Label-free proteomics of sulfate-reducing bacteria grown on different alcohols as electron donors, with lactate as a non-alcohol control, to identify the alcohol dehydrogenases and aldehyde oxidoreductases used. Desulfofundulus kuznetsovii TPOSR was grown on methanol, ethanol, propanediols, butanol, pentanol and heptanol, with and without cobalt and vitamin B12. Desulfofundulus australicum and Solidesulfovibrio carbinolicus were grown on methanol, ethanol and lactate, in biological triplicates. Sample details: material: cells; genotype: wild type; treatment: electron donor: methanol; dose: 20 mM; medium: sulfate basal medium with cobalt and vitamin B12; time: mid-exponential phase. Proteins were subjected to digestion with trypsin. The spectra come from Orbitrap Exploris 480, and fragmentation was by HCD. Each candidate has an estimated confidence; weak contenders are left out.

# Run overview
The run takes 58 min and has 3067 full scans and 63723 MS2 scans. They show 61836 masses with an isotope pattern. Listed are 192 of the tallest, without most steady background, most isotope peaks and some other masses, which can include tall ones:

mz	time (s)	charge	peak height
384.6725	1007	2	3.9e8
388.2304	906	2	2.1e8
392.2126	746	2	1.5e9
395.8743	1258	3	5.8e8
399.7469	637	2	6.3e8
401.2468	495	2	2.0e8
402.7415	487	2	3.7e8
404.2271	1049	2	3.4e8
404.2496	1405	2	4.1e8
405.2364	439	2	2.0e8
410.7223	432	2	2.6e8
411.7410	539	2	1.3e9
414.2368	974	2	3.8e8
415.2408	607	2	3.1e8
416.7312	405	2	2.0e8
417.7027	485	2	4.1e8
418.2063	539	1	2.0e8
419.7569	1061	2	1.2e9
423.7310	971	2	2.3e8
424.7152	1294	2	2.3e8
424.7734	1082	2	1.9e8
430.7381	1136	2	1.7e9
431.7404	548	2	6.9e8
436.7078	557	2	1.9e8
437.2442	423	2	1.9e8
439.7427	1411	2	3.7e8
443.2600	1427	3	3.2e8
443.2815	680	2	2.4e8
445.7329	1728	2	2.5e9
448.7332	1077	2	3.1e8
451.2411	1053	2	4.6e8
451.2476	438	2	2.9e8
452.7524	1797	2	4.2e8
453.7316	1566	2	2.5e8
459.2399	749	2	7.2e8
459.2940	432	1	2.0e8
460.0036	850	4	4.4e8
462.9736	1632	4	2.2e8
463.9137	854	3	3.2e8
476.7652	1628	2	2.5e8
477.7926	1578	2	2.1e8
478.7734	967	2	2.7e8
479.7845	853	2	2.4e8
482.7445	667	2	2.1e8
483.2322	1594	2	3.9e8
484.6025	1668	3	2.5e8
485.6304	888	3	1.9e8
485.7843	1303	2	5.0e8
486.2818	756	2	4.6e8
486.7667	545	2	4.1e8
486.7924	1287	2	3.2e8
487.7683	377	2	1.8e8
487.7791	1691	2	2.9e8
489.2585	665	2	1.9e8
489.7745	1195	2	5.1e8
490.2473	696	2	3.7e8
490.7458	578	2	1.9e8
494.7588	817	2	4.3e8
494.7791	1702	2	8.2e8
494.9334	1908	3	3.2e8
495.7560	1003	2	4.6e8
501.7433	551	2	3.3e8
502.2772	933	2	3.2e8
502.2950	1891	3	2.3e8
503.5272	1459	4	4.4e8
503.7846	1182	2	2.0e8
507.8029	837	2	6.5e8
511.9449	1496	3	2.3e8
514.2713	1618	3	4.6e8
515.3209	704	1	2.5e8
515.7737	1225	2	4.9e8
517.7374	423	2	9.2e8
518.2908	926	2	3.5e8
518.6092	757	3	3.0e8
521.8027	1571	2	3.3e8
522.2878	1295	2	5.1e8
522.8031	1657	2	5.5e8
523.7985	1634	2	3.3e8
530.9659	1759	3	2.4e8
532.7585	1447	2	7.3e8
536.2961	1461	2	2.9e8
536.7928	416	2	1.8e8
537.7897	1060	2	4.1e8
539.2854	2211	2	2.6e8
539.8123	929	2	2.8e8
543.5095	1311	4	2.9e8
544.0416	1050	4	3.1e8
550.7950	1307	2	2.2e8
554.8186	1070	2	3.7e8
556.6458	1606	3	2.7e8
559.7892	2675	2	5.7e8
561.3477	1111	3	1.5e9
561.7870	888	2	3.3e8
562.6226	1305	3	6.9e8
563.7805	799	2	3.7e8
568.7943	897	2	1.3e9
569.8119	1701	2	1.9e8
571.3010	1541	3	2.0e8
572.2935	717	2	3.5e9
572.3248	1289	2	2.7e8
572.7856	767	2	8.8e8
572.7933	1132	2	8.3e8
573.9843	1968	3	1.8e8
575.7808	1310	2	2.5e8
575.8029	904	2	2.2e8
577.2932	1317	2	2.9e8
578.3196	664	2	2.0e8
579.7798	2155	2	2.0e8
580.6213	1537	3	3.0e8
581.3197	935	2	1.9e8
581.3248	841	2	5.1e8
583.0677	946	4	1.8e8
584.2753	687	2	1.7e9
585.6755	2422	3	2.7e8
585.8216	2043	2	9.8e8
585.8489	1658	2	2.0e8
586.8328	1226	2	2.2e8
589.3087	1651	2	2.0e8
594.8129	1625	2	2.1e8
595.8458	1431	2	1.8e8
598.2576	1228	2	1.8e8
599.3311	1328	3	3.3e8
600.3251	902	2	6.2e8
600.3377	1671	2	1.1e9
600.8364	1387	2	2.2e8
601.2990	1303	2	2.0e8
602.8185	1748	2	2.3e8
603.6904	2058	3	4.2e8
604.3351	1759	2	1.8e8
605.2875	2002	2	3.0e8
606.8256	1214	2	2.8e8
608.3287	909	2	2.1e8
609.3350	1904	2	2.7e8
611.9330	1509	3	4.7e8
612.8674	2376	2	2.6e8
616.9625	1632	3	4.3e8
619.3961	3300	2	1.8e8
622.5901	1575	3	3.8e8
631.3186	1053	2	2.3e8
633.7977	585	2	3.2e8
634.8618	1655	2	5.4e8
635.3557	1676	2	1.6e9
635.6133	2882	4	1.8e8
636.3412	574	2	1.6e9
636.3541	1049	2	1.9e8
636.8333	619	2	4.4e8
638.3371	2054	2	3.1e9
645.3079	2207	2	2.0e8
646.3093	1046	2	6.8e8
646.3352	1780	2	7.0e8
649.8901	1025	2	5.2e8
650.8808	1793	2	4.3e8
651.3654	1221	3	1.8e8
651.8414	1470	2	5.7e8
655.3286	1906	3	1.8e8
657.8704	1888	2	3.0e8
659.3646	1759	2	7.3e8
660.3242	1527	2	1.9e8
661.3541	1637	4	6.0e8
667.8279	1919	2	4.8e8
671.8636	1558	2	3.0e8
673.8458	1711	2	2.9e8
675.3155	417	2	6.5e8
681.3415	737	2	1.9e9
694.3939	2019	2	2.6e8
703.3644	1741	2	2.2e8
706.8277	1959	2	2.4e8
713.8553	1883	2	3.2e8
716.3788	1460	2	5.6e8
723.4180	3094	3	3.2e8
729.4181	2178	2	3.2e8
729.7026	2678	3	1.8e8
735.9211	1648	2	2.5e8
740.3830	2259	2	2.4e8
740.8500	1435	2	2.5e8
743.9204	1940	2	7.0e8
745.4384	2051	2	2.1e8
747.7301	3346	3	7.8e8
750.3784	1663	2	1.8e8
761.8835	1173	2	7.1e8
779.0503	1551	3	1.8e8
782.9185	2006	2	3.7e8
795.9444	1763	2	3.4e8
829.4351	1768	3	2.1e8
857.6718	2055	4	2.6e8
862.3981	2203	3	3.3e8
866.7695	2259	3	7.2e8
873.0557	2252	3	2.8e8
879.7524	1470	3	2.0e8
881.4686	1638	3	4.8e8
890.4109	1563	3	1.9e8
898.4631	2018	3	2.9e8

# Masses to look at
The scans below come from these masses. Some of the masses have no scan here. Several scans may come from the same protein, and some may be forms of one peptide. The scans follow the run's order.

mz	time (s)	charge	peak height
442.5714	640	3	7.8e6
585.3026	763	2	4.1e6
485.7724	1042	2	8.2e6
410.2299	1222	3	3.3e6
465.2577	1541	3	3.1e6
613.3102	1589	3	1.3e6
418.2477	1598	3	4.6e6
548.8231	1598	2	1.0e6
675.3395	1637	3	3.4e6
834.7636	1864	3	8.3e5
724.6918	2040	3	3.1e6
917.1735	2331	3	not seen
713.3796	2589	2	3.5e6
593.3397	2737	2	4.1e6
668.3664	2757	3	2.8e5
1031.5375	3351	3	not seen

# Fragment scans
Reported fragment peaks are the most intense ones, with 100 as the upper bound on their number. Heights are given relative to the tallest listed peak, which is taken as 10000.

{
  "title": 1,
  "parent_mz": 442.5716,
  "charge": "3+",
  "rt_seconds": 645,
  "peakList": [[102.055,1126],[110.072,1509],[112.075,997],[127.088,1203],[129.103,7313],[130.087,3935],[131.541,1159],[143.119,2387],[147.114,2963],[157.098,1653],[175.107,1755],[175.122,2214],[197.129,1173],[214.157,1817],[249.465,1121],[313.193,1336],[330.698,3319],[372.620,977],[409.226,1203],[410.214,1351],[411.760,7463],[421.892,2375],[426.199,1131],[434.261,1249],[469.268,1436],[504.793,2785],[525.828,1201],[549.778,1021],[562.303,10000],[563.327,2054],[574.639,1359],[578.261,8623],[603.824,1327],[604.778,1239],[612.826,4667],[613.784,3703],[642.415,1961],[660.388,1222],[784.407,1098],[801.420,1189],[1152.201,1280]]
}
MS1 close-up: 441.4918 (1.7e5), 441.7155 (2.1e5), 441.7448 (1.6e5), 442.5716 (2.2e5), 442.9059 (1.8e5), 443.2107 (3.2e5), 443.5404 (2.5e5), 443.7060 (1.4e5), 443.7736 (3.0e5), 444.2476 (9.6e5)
Putative IDs:
- TTDADHIAAVRR [99%]
Fragment ions:
110.07: Imm-H
175.11: a2
175.12: y1
411.76: y7++
469.27: y8++
504.79: y9++
562.30: y10++
603.82: y11-H2O++
612.83: y11++

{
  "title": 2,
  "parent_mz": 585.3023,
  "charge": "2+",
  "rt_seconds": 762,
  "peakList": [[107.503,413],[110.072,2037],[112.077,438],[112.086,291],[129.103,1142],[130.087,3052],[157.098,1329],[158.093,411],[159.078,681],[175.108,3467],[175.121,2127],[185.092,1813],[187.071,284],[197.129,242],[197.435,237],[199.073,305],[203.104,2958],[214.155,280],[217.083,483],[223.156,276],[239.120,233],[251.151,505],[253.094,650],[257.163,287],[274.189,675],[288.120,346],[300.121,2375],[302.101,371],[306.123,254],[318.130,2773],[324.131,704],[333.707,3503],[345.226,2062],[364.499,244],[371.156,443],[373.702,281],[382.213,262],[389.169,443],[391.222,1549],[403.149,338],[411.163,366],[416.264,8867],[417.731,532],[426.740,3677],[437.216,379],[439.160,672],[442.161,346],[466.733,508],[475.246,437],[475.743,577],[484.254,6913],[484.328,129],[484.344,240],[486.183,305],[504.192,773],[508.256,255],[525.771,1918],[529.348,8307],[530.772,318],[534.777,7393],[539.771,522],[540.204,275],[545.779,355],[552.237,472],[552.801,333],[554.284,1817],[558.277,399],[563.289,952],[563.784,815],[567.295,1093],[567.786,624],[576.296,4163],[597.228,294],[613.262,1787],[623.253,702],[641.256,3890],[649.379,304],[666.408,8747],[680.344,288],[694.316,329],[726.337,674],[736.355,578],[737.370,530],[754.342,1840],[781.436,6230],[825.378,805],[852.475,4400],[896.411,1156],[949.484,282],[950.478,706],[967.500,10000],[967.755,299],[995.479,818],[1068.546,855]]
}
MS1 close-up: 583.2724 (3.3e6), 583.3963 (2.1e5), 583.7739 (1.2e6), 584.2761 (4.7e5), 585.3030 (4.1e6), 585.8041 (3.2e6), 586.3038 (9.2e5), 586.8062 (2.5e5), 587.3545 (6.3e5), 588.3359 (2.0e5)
Against scan 1, the neutral mass is about 156.10 Da lighter. The peaks in common include scan 1's y1. Moved by the same mass, divided by the ion's charge: scan 1's y7++ to 333.71 (y6++ here), y8++ to 391.22 (y7++ here), y9++ to 426.74 (y8++ here), y10++ to 484.25 (y9++ here), y11++ to 534.78 (y10++ here).
Putative IDs:
- TTDADHIAAVR [99%]
Fragment ions:
110.07: Imm-H
112.09: Imm-R-NH3
158.09: y1-NH3
159.08: int DA-CO
175.11: a2
175.12: y1
185.09: b2-H2O
187.07: int DA
199.07: int TD-H2O
203.10: b2
217.08: int TD
223.16: int HI-CO
251.15: int HI
253.09: int DH
257.16: y2-NH3
274.19: y2
288.12: int TDA
300.12: b3-H2O
302.10: int DAD
318.13: b3
324.13: int ADH
333.71: y6++
345.23: y3
371.16: b4-H2O
382.21: y7-H2O++
389.17: b4
391.22: y7++
403.15: int TDAD
416.26: y4
417.73: y8-H2O++
426.74: y8++
437.22: int ADHI
439.16: int DADH
475.25: y9-H2O++
475.74: y9-NH3++
484.25: y9++
486.18: b5-H2O
504.19: b5
525.77: y10-H2O++
529.35: y5
534.78: y10++
576.30: precursor-H2O++
613.26: a6
641.26: b6
649.38: y6-NH3
666.41: y6
754.34: b7
781.44: y7
825.38: b8
852.48: y8
896.41: b9
949.48: y9-H2O
950.48: y9-NH3
967.50: y9
995.48: b10
1068.55: y10

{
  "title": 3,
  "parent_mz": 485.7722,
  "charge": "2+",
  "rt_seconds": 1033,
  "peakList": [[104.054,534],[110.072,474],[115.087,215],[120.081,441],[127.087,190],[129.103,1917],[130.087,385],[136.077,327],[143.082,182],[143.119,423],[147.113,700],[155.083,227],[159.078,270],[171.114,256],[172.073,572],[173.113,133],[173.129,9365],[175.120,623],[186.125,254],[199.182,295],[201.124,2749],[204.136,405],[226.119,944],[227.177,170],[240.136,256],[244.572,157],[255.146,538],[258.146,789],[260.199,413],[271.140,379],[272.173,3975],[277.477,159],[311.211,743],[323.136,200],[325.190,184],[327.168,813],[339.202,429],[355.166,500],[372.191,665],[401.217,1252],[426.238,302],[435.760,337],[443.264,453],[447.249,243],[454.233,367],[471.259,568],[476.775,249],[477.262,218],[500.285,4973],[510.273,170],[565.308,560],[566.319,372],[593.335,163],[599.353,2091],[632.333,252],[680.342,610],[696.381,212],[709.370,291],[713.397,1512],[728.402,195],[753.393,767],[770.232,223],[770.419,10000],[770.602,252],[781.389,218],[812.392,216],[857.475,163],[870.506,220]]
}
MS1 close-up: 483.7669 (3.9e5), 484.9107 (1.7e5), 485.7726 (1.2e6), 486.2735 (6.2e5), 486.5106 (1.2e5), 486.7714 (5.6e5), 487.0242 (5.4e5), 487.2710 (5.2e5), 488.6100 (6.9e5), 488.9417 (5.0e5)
Putative IDs:
- SLGNVVEPR [99%]
Fragment ions:
143.12: int LG-CO
171.11: int LG
172.07: int GN
173.13: a2
175.12: y1
201.12: b2
240.14: b3-H2O
255.15: y2-NH3
258.15: b3
271.14: int GNV
272.17: y2
355.17: b4-NH3
372.19: b4
401.22: y3
443.26: a5
454.23: b5-NH3
471.26: b5
477.26: precursor-NH3++
500.29: y4
599.35: y5
713.40: y6
753.39: y7-NH3
770.42: y7

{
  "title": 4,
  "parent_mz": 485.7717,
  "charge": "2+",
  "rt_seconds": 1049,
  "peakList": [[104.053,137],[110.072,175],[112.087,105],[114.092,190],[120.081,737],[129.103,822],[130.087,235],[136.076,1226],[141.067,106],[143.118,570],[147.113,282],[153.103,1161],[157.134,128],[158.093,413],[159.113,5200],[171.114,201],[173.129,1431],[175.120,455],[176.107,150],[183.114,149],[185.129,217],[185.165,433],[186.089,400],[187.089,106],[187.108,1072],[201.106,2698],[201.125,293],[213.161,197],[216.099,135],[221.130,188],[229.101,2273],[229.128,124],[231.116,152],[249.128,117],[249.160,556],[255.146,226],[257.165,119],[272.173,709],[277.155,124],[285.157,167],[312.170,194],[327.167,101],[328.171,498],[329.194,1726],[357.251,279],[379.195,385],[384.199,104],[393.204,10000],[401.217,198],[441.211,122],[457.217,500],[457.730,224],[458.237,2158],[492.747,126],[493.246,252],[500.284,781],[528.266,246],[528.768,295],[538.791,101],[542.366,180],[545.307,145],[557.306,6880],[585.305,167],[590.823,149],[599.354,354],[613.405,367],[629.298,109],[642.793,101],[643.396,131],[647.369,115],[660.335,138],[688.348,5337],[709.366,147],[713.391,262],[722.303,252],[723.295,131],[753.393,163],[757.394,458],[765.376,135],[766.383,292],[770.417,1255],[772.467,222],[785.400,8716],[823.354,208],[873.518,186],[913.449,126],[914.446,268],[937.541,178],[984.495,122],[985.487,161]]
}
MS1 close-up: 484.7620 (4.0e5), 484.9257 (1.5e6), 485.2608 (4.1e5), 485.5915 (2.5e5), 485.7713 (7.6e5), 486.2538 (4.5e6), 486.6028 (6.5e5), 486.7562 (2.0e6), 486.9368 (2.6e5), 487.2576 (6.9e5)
The same precursor as scan 3 and at about the same time. Shared peaks include that scan's b2, y1, y2, y3, y4, y5, y6 and y7.
Putative IDs:
- SLGNVVEPR [90%]
Fragment ions:
112.09: Imm-R-NH3
158.09: y1-NH3
173.13: a2
175.12: y1
183.11: b2-H2O
201.13: b2
255.15: y2-NH3
272.17: y2
401.22: y3
500.28: y4
599.35: y5
713.39: y6
753.39: y7-NH3
770.42: y7
Likely interfering peptide: SVPMVEGPR/2 at m/z 486.25, with b2 187.11, y3 329.19, y4 458.24, y5 557.31, y6 688.35, y7 785.40

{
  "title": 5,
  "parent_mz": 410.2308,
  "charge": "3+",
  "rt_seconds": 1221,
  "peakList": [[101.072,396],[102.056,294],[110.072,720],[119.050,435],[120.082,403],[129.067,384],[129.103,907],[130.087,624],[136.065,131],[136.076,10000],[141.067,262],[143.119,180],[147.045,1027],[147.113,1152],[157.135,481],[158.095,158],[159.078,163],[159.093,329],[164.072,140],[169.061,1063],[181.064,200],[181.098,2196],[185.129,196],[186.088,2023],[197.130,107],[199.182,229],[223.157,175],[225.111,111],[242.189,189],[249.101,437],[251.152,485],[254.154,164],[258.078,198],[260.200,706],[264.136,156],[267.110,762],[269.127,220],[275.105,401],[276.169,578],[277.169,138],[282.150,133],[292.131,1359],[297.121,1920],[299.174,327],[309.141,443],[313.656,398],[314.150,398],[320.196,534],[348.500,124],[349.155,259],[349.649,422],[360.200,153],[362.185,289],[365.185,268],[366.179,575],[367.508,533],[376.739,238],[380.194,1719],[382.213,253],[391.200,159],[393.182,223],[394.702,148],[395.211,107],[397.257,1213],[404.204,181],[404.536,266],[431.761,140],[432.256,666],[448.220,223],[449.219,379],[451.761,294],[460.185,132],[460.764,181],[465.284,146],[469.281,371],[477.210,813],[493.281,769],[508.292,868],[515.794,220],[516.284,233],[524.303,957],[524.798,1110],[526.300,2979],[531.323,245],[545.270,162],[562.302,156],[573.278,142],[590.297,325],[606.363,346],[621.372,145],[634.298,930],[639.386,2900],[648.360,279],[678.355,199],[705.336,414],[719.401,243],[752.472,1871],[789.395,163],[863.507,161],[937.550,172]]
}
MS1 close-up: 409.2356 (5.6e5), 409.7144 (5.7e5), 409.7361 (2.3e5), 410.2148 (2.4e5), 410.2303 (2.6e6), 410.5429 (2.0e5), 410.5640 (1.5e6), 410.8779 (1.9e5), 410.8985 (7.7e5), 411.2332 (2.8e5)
Putative IDs:
- YQGQLLEHIK [99%]
Fragment ions:
101.07: Imm-Q
102.06: Imm-E
110.07: Imm-H
129.10: y1-H2O
130.09: y1-NH3
136.08: Imm-Y
147.11: y1
158.10: int QG-CO
186.09: int QG
223.16: int HI-CO
242.19: y2-H2O
249.10: int EH-H2O
251.15: int HI
260.20: y2
264.14: a2
267.11: int EH
275.11: b2-NH3
292.13: b2
299.17: int GQL
314.15: int QGQ
320.20: y5++
349.16: b3
362.19: int LEH-H2O
376.74: y6++
380.19: int LEH
397.26: y3
431.76: y7-H2O++
432.26: y7-NH3++
449.22: a4
460.19: b4-NH3
460.76: y8-NH3++
469.28: y8++
477.21: b4
493.28: int LLEH
508.29: y4-H2O
524.30: y9-H2O++
524.80: y9-NH3++
526.30: y4
562.30: a5
590.30: b5
621.37: y5-H2O
639.39: y5
752.47: y6
863.51: y7-NH3
937.55: y8

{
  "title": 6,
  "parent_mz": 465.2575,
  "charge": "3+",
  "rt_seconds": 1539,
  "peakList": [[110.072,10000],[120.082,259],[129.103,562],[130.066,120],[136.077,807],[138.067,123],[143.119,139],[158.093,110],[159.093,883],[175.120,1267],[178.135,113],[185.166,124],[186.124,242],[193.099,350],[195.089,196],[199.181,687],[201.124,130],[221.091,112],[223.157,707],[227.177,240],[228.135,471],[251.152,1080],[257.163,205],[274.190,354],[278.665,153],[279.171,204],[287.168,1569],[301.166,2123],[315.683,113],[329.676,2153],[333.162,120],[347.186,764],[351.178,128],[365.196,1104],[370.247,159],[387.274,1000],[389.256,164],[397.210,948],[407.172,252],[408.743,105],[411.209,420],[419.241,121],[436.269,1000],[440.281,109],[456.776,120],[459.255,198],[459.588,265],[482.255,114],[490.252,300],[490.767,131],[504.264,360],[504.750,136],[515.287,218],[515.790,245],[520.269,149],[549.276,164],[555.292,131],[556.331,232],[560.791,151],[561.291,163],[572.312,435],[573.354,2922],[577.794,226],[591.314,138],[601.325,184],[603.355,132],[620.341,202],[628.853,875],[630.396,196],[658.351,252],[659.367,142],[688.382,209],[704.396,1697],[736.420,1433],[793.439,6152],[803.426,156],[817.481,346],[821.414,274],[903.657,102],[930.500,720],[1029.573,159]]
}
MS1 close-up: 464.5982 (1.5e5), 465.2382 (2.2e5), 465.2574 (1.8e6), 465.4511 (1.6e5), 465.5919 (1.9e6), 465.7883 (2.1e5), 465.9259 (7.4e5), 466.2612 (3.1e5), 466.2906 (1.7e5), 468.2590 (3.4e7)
Putative IDs:
- HLNVHGYWLVR [99%]
Fragment ions:
110.07: Imm-H
136.08: Imm-Y
158.09: y1-NH3
159.09: Imm-W
175.12: y1
193.10: int GY-CO
195.09: int HG
221.09: int GY
223.16: a2
228.14: int LN
251.15: b2
257.16: y2-NH3
274.19: y2
278.67: y4-NH3++
301.17: b5++
329.68: b6++
347.19: b3-H2O
351.18: int NVH
365.20: b3
370.25: y3-NH3
387.27: y3
407.17: int GYW
411.21: b7++
459.26: precursor-H2O+++
459.59: precursor-H2O+++ iso1
515.29: y8++
515.79: y8++ iso1
556.33: y4-NH3
560.79: b9++
561.29: b9++ iso1
572.31: y9++
573.35: y4
601.33: b5
620.34: y10-NH3++
628.85: y10++
658.35: b6
736.42: y5
793.44: y6
821.41: b7
930.50: y7
1029.57: y8

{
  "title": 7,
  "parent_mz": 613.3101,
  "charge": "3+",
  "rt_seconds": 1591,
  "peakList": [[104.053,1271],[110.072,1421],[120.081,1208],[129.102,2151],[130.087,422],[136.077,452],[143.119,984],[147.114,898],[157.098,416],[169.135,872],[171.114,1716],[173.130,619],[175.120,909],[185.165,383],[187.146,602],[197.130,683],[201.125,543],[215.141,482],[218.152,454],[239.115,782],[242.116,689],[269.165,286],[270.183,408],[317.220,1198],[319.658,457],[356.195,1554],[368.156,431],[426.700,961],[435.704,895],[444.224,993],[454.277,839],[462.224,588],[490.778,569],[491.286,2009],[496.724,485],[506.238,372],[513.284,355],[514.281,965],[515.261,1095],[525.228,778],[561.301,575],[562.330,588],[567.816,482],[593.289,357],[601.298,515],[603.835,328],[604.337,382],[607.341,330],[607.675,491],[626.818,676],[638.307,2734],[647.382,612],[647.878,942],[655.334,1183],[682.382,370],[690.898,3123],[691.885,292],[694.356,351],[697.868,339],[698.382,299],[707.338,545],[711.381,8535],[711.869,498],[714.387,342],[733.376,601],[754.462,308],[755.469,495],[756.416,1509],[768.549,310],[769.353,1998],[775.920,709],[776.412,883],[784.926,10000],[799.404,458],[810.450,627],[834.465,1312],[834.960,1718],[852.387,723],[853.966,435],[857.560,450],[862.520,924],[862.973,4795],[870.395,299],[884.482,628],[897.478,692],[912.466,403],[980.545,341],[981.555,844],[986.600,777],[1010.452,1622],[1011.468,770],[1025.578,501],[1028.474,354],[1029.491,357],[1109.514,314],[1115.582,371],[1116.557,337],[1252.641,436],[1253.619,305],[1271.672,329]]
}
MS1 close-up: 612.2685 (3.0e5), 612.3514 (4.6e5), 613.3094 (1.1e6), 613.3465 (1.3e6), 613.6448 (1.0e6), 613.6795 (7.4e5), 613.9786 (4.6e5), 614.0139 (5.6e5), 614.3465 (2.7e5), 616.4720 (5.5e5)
Putative IDs:
- HAGGMALMTASVPVAPGDR [99%]
Fragment ions:
104.05: Imm-M
110.07: Imm-H
175.12: y1
319.66: b7++
356.20: y7++
426.70: b9-H2O++
435.70: b9++
444.22: y4
462.22: b10-H2O++
515.26: y5
525.23: b6
638.31: b7
694.36: y7-NH3
711.38: y7
769.35: b8
810.45: y8
852.39: b9-H2O
870.40: b9
897.48: y9
1010.45: b11-H2O
1028.47: b11
1109.51: b12-H2O
Likely interfering peptide: LGVGMSFQRPPTIHGLK/3 at m/z 613.35, with y1 147.11, b2 171.11, b3 270.18, y3 317.22, y4 454.28, y8 862.52

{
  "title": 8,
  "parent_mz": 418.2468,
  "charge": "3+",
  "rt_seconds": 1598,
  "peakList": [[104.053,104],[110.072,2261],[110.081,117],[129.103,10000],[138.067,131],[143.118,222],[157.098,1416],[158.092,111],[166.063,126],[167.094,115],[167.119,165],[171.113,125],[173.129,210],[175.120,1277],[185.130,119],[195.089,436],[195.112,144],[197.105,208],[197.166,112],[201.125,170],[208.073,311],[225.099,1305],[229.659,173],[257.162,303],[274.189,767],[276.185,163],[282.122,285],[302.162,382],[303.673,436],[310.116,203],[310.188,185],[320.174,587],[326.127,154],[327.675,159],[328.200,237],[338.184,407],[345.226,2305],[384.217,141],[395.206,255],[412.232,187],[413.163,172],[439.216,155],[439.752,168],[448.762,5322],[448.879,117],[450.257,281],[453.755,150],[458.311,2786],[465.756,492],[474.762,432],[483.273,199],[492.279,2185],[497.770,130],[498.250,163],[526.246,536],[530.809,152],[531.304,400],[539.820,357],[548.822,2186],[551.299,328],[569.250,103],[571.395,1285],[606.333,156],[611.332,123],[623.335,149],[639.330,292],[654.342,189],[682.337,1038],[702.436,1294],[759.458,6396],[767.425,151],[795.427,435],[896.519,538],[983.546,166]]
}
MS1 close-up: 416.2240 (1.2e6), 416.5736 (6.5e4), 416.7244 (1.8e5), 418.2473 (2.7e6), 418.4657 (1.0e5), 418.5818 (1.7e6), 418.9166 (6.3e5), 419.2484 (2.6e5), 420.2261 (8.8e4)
Putative IDs:
- GVLSHGMILAVR [99%]
Fragment ions:
104.05: Imm-M
110.07: Imm-H
129.10: a2
143.12: int AV-CO
157.10: b2
158.09: y1-NH3
167.09: int HG-CO
171.11: int AV
173.13: int LS-CO
175.12: y1
185.13: int LA
195.09: int HG
197.11: int SH-CO
201.13: int LS
225.10: int SH
229.66: y4++
257.16: y2-NH3
274.19: y2
282.12: int SHG
320.17: int LSH-H2O
326.13: int HGM
328.20: y3-NH3
338.18: int LSH
345.23: y3
395.21: int LSHG
413.16: int SHGM
439.22: int HGMI
448.76: y8++
458.31: y4
483.27: y9-H2O++
492.28: y9++
530.81: b11-H2O++
539.82: y10-H2O++
548.82: y10++
551.30: b6
571.40: y5
654.34: a7
682.34: b7
702.44: y6
759.46: y7
767.43: a8
795.43: b8
896.52: y8
983.55: y9

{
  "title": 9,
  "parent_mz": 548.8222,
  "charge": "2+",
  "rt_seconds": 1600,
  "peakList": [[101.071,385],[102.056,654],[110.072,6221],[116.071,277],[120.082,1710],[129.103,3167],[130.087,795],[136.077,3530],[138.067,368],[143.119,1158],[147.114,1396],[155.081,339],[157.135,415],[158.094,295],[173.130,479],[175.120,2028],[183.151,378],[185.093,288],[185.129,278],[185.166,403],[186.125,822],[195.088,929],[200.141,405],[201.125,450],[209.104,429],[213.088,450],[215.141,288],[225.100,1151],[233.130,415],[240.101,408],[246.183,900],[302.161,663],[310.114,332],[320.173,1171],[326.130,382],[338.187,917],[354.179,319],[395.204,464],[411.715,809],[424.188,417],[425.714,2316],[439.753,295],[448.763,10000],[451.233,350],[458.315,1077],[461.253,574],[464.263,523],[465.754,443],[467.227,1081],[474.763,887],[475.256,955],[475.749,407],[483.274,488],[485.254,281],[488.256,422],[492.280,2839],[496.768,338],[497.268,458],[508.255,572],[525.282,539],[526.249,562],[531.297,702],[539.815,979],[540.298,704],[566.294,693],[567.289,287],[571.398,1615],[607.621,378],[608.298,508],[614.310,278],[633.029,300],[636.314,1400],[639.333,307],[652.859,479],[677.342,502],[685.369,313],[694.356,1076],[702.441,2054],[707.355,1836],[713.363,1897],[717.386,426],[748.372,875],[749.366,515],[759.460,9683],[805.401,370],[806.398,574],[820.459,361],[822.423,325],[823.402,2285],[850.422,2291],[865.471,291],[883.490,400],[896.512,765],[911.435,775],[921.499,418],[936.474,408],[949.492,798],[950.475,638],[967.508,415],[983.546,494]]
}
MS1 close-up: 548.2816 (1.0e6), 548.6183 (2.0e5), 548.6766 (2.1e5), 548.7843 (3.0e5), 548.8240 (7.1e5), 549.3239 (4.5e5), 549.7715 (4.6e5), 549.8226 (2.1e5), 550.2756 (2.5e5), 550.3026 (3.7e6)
Against scan 8, this peptide measures about 156.09 Da lighter. The two peak together, so the shorter may have broken off the longer in the ion source. Shared peaks include that scan's y4, y5, y6, y7, y8, y8++, y9 and y9++. Moved by the same mass: that scan's b6 to 395.20 (b4 here), b7 to 526.25 (b5 here), b8 to 639.33 (b6 here).
Putative IDs:
- LSHGMILAVR [99%]
Fragment ions:
110.07: Imm-H
157.14: int LA-CO
158.09: y1-NH3
173.13: a2
175.12: y1
185.13: int LA
195.09: int HG
201.13: b2
225.10: int SH
320.17: b6++
326.13: int HGM
338.19: b3
395.20: b4
448.76: y8++
458.32: y4
483.27: y9-H2O++
492.28: y9++
526.25: b5
539.82: precursor-H2O++
571.40: y5
639.33: b6
702.44: y6
759.46: y7
896.51: y8
983.55: y9

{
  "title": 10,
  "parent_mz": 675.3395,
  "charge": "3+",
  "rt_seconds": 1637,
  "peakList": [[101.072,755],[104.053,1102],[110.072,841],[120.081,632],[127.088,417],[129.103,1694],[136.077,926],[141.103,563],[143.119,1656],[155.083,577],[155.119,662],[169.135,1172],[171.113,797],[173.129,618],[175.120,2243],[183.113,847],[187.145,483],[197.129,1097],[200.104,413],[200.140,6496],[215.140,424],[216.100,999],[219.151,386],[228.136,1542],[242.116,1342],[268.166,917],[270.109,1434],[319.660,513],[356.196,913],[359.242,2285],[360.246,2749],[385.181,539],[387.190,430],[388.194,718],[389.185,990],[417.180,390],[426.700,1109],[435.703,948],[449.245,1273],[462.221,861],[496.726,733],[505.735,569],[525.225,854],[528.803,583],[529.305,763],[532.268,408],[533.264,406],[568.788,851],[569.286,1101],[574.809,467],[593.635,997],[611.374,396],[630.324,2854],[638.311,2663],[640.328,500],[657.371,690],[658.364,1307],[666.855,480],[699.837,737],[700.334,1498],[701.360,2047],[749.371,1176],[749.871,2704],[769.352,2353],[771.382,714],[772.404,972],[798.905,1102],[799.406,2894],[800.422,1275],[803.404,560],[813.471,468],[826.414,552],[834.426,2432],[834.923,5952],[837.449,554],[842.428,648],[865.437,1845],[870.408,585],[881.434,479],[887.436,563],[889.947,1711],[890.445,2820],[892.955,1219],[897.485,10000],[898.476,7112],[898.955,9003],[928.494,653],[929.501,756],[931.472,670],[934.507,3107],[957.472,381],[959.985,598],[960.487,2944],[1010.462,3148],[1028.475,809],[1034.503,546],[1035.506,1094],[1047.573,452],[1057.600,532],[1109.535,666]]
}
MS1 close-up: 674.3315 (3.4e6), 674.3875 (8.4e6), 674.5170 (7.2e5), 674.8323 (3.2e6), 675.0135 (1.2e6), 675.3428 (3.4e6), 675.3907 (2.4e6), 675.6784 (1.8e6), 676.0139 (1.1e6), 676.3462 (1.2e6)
Relative to scan 7, this peptide measures about 186.09 Da heavier. Shared peaks include scan 7's b6, b7, b7++, b8, b9, b9++ and b11. Moved by the same mass, divided by the ion's charge: that scan's y4 to 630.32 (y6 here), y5 to 701.36 (y7 here), y7 to 897.49 (y9 here), y7++ to 449.25 (y9++ here).
Putative IDs:
- HAGGMALMTASVPVAPGDRVS [90%]
Fragment ions:
104.05: Imm-M
110.07: Imm-H
268.17: int PVA
270.11: int PGD
319.66: b7++
385.18: b8++
426.70: b9-H2O++
435.70: b9++
449.25: y9++
462.22: b10-H2O++
505.74: b11-H2O++
525.23: b6
533.26: y5
630.32: y6
638.31: b7
701.36: y7
769.35: b8
800.42: y8
842.43: y17-H2O++
870.41: b9
897.49: y9
959.99: b20++
1010.46: b11-H2O
1028.48: b11
1109.54: b12-H2O

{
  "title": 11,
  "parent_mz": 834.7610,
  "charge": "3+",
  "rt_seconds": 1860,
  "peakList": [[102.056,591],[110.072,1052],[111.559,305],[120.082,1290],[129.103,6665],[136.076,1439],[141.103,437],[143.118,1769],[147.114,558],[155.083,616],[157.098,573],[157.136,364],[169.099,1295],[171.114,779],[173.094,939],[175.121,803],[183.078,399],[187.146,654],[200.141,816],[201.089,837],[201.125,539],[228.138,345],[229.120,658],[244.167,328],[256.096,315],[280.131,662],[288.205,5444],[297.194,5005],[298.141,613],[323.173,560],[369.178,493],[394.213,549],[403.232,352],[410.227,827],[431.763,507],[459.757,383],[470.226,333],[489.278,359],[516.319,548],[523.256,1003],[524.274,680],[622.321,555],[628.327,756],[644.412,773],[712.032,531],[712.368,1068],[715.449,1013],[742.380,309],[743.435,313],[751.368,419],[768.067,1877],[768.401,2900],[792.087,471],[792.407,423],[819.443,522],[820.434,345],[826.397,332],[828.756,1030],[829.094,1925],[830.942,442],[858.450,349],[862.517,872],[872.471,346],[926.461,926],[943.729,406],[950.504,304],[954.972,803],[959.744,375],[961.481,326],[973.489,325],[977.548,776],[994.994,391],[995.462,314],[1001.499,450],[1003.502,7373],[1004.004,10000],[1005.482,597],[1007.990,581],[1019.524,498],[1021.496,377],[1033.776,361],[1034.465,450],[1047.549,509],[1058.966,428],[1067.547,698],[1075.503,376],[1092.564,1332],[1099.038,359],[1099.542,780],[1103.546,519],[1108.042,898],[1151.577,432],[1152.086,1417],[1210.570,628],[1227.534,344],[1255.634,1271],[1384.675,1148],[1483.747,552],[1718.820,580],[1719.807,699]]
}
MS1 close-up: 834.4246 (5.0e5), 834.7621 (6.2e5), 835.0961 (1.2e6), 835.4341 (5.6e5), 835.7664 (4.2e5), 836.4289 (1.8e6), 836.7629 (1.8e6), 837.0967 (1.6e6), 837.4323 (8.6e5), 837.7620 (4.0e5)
Putative IDs:
- EAPAKPGPAAEVEYDDFAKLDLR [99%]
Fragment ions:
102.06: a1
120.08: Imm-F
136.08: Imm-Y
141.10: int AP-CO
155.08: int PG
169.10: int AP
173.09: a2
175.12: y1
183.08: b2-H2O
200.14: int AK
201.09: b2
201.13: int EV-CO
229.12: int EV
280.13: b3-H2O
288.21: y2
297.19: int PAK
298.14: b3
323.17: int PGPA
369.18: b4
394.21: int PGPAA
403.23: y3
410.23: b9++
431.76: y7++
489.28: y8++
516.32: y4
523.26: int PGPAAE
628.33: y10++
644.41: y5
715.45: y6
742.38: y12++
768.07: y21+++
768.40: y21+++ iso1
819.44: b9
828.76: precursor-H2O+++
829.09: precursor-NH3+++
862.52: y7
872.47: b10-H2O
926.46: y16++
954.97: y17++
977.55: y8
994.99: y18-NH3++
1001.50: b11-H2O
1003.50: y18++
1004.00: y18++ iso1
1019.52: b11
1067.55: y19++
1092.56: y9
1099.04: b21-H2O++
1099.54: b21-NH3++
1108.04: b21++
1151.58: y21++
1255.63: y10
1384.68: y11
1483.75: y12

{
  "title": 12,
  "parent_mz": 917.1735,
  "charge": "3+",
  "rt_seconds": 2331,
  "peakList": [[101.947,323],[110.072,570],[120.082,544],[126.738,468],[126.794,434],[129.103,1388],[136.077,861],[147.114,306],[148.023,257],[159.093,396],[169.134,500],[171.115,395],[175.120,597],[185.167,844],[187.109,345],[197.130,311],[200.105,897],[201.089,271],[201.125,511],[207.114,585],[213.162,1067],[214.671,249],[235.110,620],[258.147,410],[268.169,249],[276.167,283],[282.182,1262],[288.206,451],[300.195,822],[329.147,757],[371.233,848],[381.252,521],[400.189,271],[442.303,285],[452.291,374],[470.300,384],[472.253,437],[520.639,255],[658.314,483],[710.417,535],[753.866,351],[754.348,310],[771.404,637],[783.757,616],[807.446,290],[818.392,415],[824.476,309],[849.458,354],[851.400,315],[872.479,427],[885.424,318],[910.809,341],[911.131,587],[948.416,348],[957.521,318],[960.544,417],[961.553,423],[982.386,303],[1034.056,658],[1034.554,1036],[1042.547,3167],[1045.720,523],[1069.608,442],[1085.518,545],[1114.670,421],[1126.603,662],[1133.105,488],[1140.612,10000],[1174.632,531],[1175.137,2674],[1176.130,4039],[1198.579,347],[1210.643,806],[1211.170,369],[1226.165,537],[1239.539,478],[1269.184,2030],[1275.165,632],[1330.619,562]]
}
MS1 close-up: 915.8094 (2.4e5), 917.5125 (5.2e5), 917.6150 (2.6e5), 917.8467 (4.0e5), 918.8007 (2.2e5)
Putative IDs:
- VLSVAPVPGADRLYIIQADIGEEAPR [90%]
Fragment ions:
136.08: Imm-Y
169.13: int PV-CO
171.12: int VA
175.12: y1
185.17: a2
187.11: int SV
197.13: int PV
200.11: int QA
201.09: int EA
201.13: int LS
213.16: b2
258.15: int SVA
268.17: int VAP
282.18: b3-H2O
300.20: b3
371.23: int LSVA
381.25: b4-H2O
442.30: a5
452.29: b5-H2O
470.30: b5
472.25: y4
658.31: y6
771.40: y7
824.48: b16-NH3++
872.48: y15++
1042.55: y19++
1085.52: y10
1140.61: y21++
1176.13: y22++
1269.18: y24++

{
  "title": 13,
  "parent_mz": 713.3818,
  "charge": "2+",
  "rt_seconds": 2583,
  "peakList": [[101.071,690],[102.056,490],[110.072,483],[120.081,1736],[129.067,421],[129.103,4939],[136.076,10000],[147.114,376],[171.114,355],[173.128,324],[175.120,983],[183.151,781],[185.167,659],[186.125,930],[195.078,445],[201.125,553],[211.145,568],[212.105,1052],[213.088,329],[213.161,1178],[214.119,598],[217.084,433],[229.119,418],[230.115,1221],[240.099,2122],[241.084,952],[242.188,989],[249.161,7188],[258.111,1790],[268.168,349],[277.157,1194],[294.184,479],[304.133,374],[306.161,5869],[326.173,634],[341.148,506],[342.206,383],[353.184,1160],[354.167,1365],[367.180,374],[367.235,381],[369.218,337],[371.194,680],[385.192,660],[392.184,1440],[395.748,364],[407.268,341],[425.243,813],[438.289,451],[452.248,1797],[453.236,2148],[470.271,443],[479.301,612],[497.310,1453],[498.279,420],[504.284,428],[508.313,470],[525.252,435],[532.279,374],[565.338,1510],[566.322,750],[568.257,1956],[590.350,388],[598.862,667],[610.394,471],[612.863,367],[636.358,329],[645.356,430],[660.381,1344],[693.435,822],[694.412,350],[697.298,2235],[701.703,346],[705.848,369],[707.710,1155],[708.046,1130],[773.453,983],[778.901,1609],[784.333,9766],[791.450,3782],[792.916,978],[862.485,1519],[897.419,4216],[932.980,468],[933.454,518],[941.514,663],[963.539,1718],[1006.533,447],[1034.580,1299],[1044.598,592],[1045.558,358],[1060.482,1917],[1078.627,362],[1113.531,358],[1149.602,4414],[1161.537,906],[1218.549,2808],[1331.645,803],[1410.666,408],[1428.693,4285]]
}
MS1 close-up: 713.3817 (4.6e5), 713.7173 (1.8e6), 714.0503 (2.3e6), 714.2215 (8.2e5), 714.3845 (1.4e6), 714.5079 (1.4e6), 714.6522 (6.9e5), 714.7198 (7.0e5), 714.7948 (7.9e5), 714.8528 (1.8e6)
Putative IDs:
- YIDATAPWTLFK [99%]
Fragment ions:
120.08: Imm-F
129.10: y1-H2O
136.08: Imm-Y
147.11: y1
249.16: a2
277.16: b2
294.18: y2
367.18: int PWT-H2O
385.19: int PWT
392.18: b3
407.27: y3
508.31: y4
791.45: y6
862.49: y7
963.54: y8
1034.58: y9
1149.60: y10
Likely interfering peptide: QEIVIKPLGTYLSEFDMR/3 at m/z 713.72, with y1 175.12, b2 258.11, y2 306.16, b3 371.19, y4 568.26, y5 697.30, y6 784.33, y7 897.42, y8 1060.48, y9 1161.54, y10 1218.55, y11 1331.65, y12 1428.69

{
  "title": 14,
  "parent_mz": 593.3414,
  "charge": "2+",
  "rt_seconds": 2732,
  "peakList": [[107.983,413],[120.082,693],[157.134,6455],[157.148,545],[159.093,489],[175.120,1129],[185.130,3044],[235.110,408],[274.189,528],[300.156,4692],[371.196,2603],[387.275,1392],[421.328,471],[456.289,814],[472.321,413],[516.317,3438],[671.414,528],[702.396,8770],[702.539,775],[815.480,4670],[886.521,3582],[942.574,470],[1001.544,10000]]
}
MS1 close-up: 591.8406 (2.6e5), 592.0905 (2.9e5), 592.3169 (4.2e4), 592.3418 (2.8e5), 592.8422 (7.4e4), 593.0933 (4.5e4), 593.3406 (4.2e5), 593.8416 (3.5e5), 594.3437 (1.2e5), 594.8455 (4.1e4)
Putative IDs:
- ALDALWELVR [99%]
Fragment ions:
157.13: a2
159.09: Imm-W
175.12: y1
185.13: b2
274.19: y2
300.16: b3
371.20: b4
387.28: y3
516.32: y4
702.40: y5
815.48: y6
886.52: y7
1001.54: y8

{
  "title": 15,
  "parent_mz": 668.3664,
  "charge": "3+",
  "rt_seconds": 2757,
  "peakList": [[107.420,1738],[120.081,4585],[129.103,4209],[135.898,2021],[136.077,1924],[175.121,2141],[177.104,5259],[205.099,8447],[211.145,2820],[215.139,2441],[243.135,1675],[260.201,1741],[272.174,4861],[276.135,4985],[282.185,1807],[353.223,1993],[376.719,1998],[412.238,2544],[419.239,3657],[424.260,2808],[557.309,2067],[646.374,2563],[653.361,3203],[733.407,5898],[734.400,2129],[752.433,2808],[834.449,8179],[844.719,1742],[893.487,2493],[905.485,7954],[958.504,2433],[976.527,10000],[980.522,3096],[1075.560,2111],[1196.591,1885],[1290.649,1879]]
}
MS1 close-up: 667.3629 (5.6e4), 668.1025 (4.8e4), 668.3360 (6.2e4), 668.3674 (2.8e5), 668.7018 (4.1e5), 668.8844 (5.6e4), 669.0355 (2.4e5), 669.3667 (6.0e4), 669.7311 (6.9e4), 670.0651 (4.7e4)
Putative IDs:
- GFAPLAAATQVAATSNLFPR [99%]
Fragment ions:
120.08: Imm-F
175.12: y1
177.10: a2
205.10: b2
211.15: int PL
272.17: y2
276.14: b3
282.19: int APL
353.22: int APLA
419.24: y3
424.26: int PLAAA
557.31: b6
646.37: y5
733.41: y6
834.45: y7
905.49: y8
958.50: y9-H2O
976.53: y9

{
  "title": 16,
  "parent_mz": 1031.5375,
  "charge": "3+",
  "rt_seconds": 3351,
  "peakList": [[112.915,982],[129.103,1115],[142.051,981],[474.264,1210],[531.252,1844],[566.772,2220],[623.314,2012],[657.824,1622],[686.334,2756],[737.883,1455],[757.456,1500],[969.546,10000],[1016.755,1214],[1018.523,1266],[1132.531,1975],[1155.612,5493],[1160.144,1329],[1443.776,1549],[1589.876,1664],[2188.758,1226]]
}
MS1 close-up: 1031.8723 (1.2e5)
Putative IDs:
- AGQTPKEYADAISGLFSSLWPDLGITPTR isolated at M+1 [90%]
Fragment ions:
474.26: y4
531.25: b10++
566.77: b11++
623.31: b12++
657.82: b13-H2O++
686.33: b14-H2O++
757.46: y7
969.55: y9
1132.53: b11
1155.61: y10

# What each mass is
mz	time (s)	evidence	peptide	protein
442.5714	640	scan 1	TTDADHIAAVRR	metG
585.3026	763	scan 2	TTDADHIAAVR	metG
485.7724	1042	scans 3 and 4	SLGNVVEPR	metG
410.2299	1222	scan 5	YQGQLLEHIK	metG
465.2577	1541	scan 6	HLNVHGYWLVR	metG
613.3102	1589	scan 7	HAGGMALMTASVPVAPGDR	metG
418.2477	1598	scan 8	GVLSHGMILAVR	metG
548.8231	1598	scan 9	LSHGMILAVR	metG
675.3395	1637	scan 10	HAGGMALMTASVPVAPGDRVS	metG
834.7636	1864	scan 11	EAPAKPGPAAEVEYDDFAKLDLR	metG
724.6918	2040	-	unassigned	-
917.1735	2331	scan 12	VLSVAPVPGADRLYIIQADIGEEAPR	metG
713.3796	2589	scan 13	YIDATAPWTLFK	metG
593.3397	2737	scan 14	ALDALWELVR	metG
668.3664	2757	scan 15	GFAPLAAATQVAATSNLFPR	metG
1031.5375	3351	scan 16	AGQTPKEYADAISGLFSSLWPDLGITPTR isolated at M+1	metG

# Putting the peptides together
- Scans 1, 2, 3, 4, 5, 6, 7, 8, 9, 10, 11, 12, 13, 14, 15 and 16: 15 peptides of Methionine--tRNA ligase (metG, A0A4P6HNU1, Solidesulfovibrio carbinolicus). These scans cover residues 62-90, 94-105, 165-174, 283-293, 300-308, 407-416, 421-432, 487-506, 535-557, 561-586 and 619-651 of its 651 residues.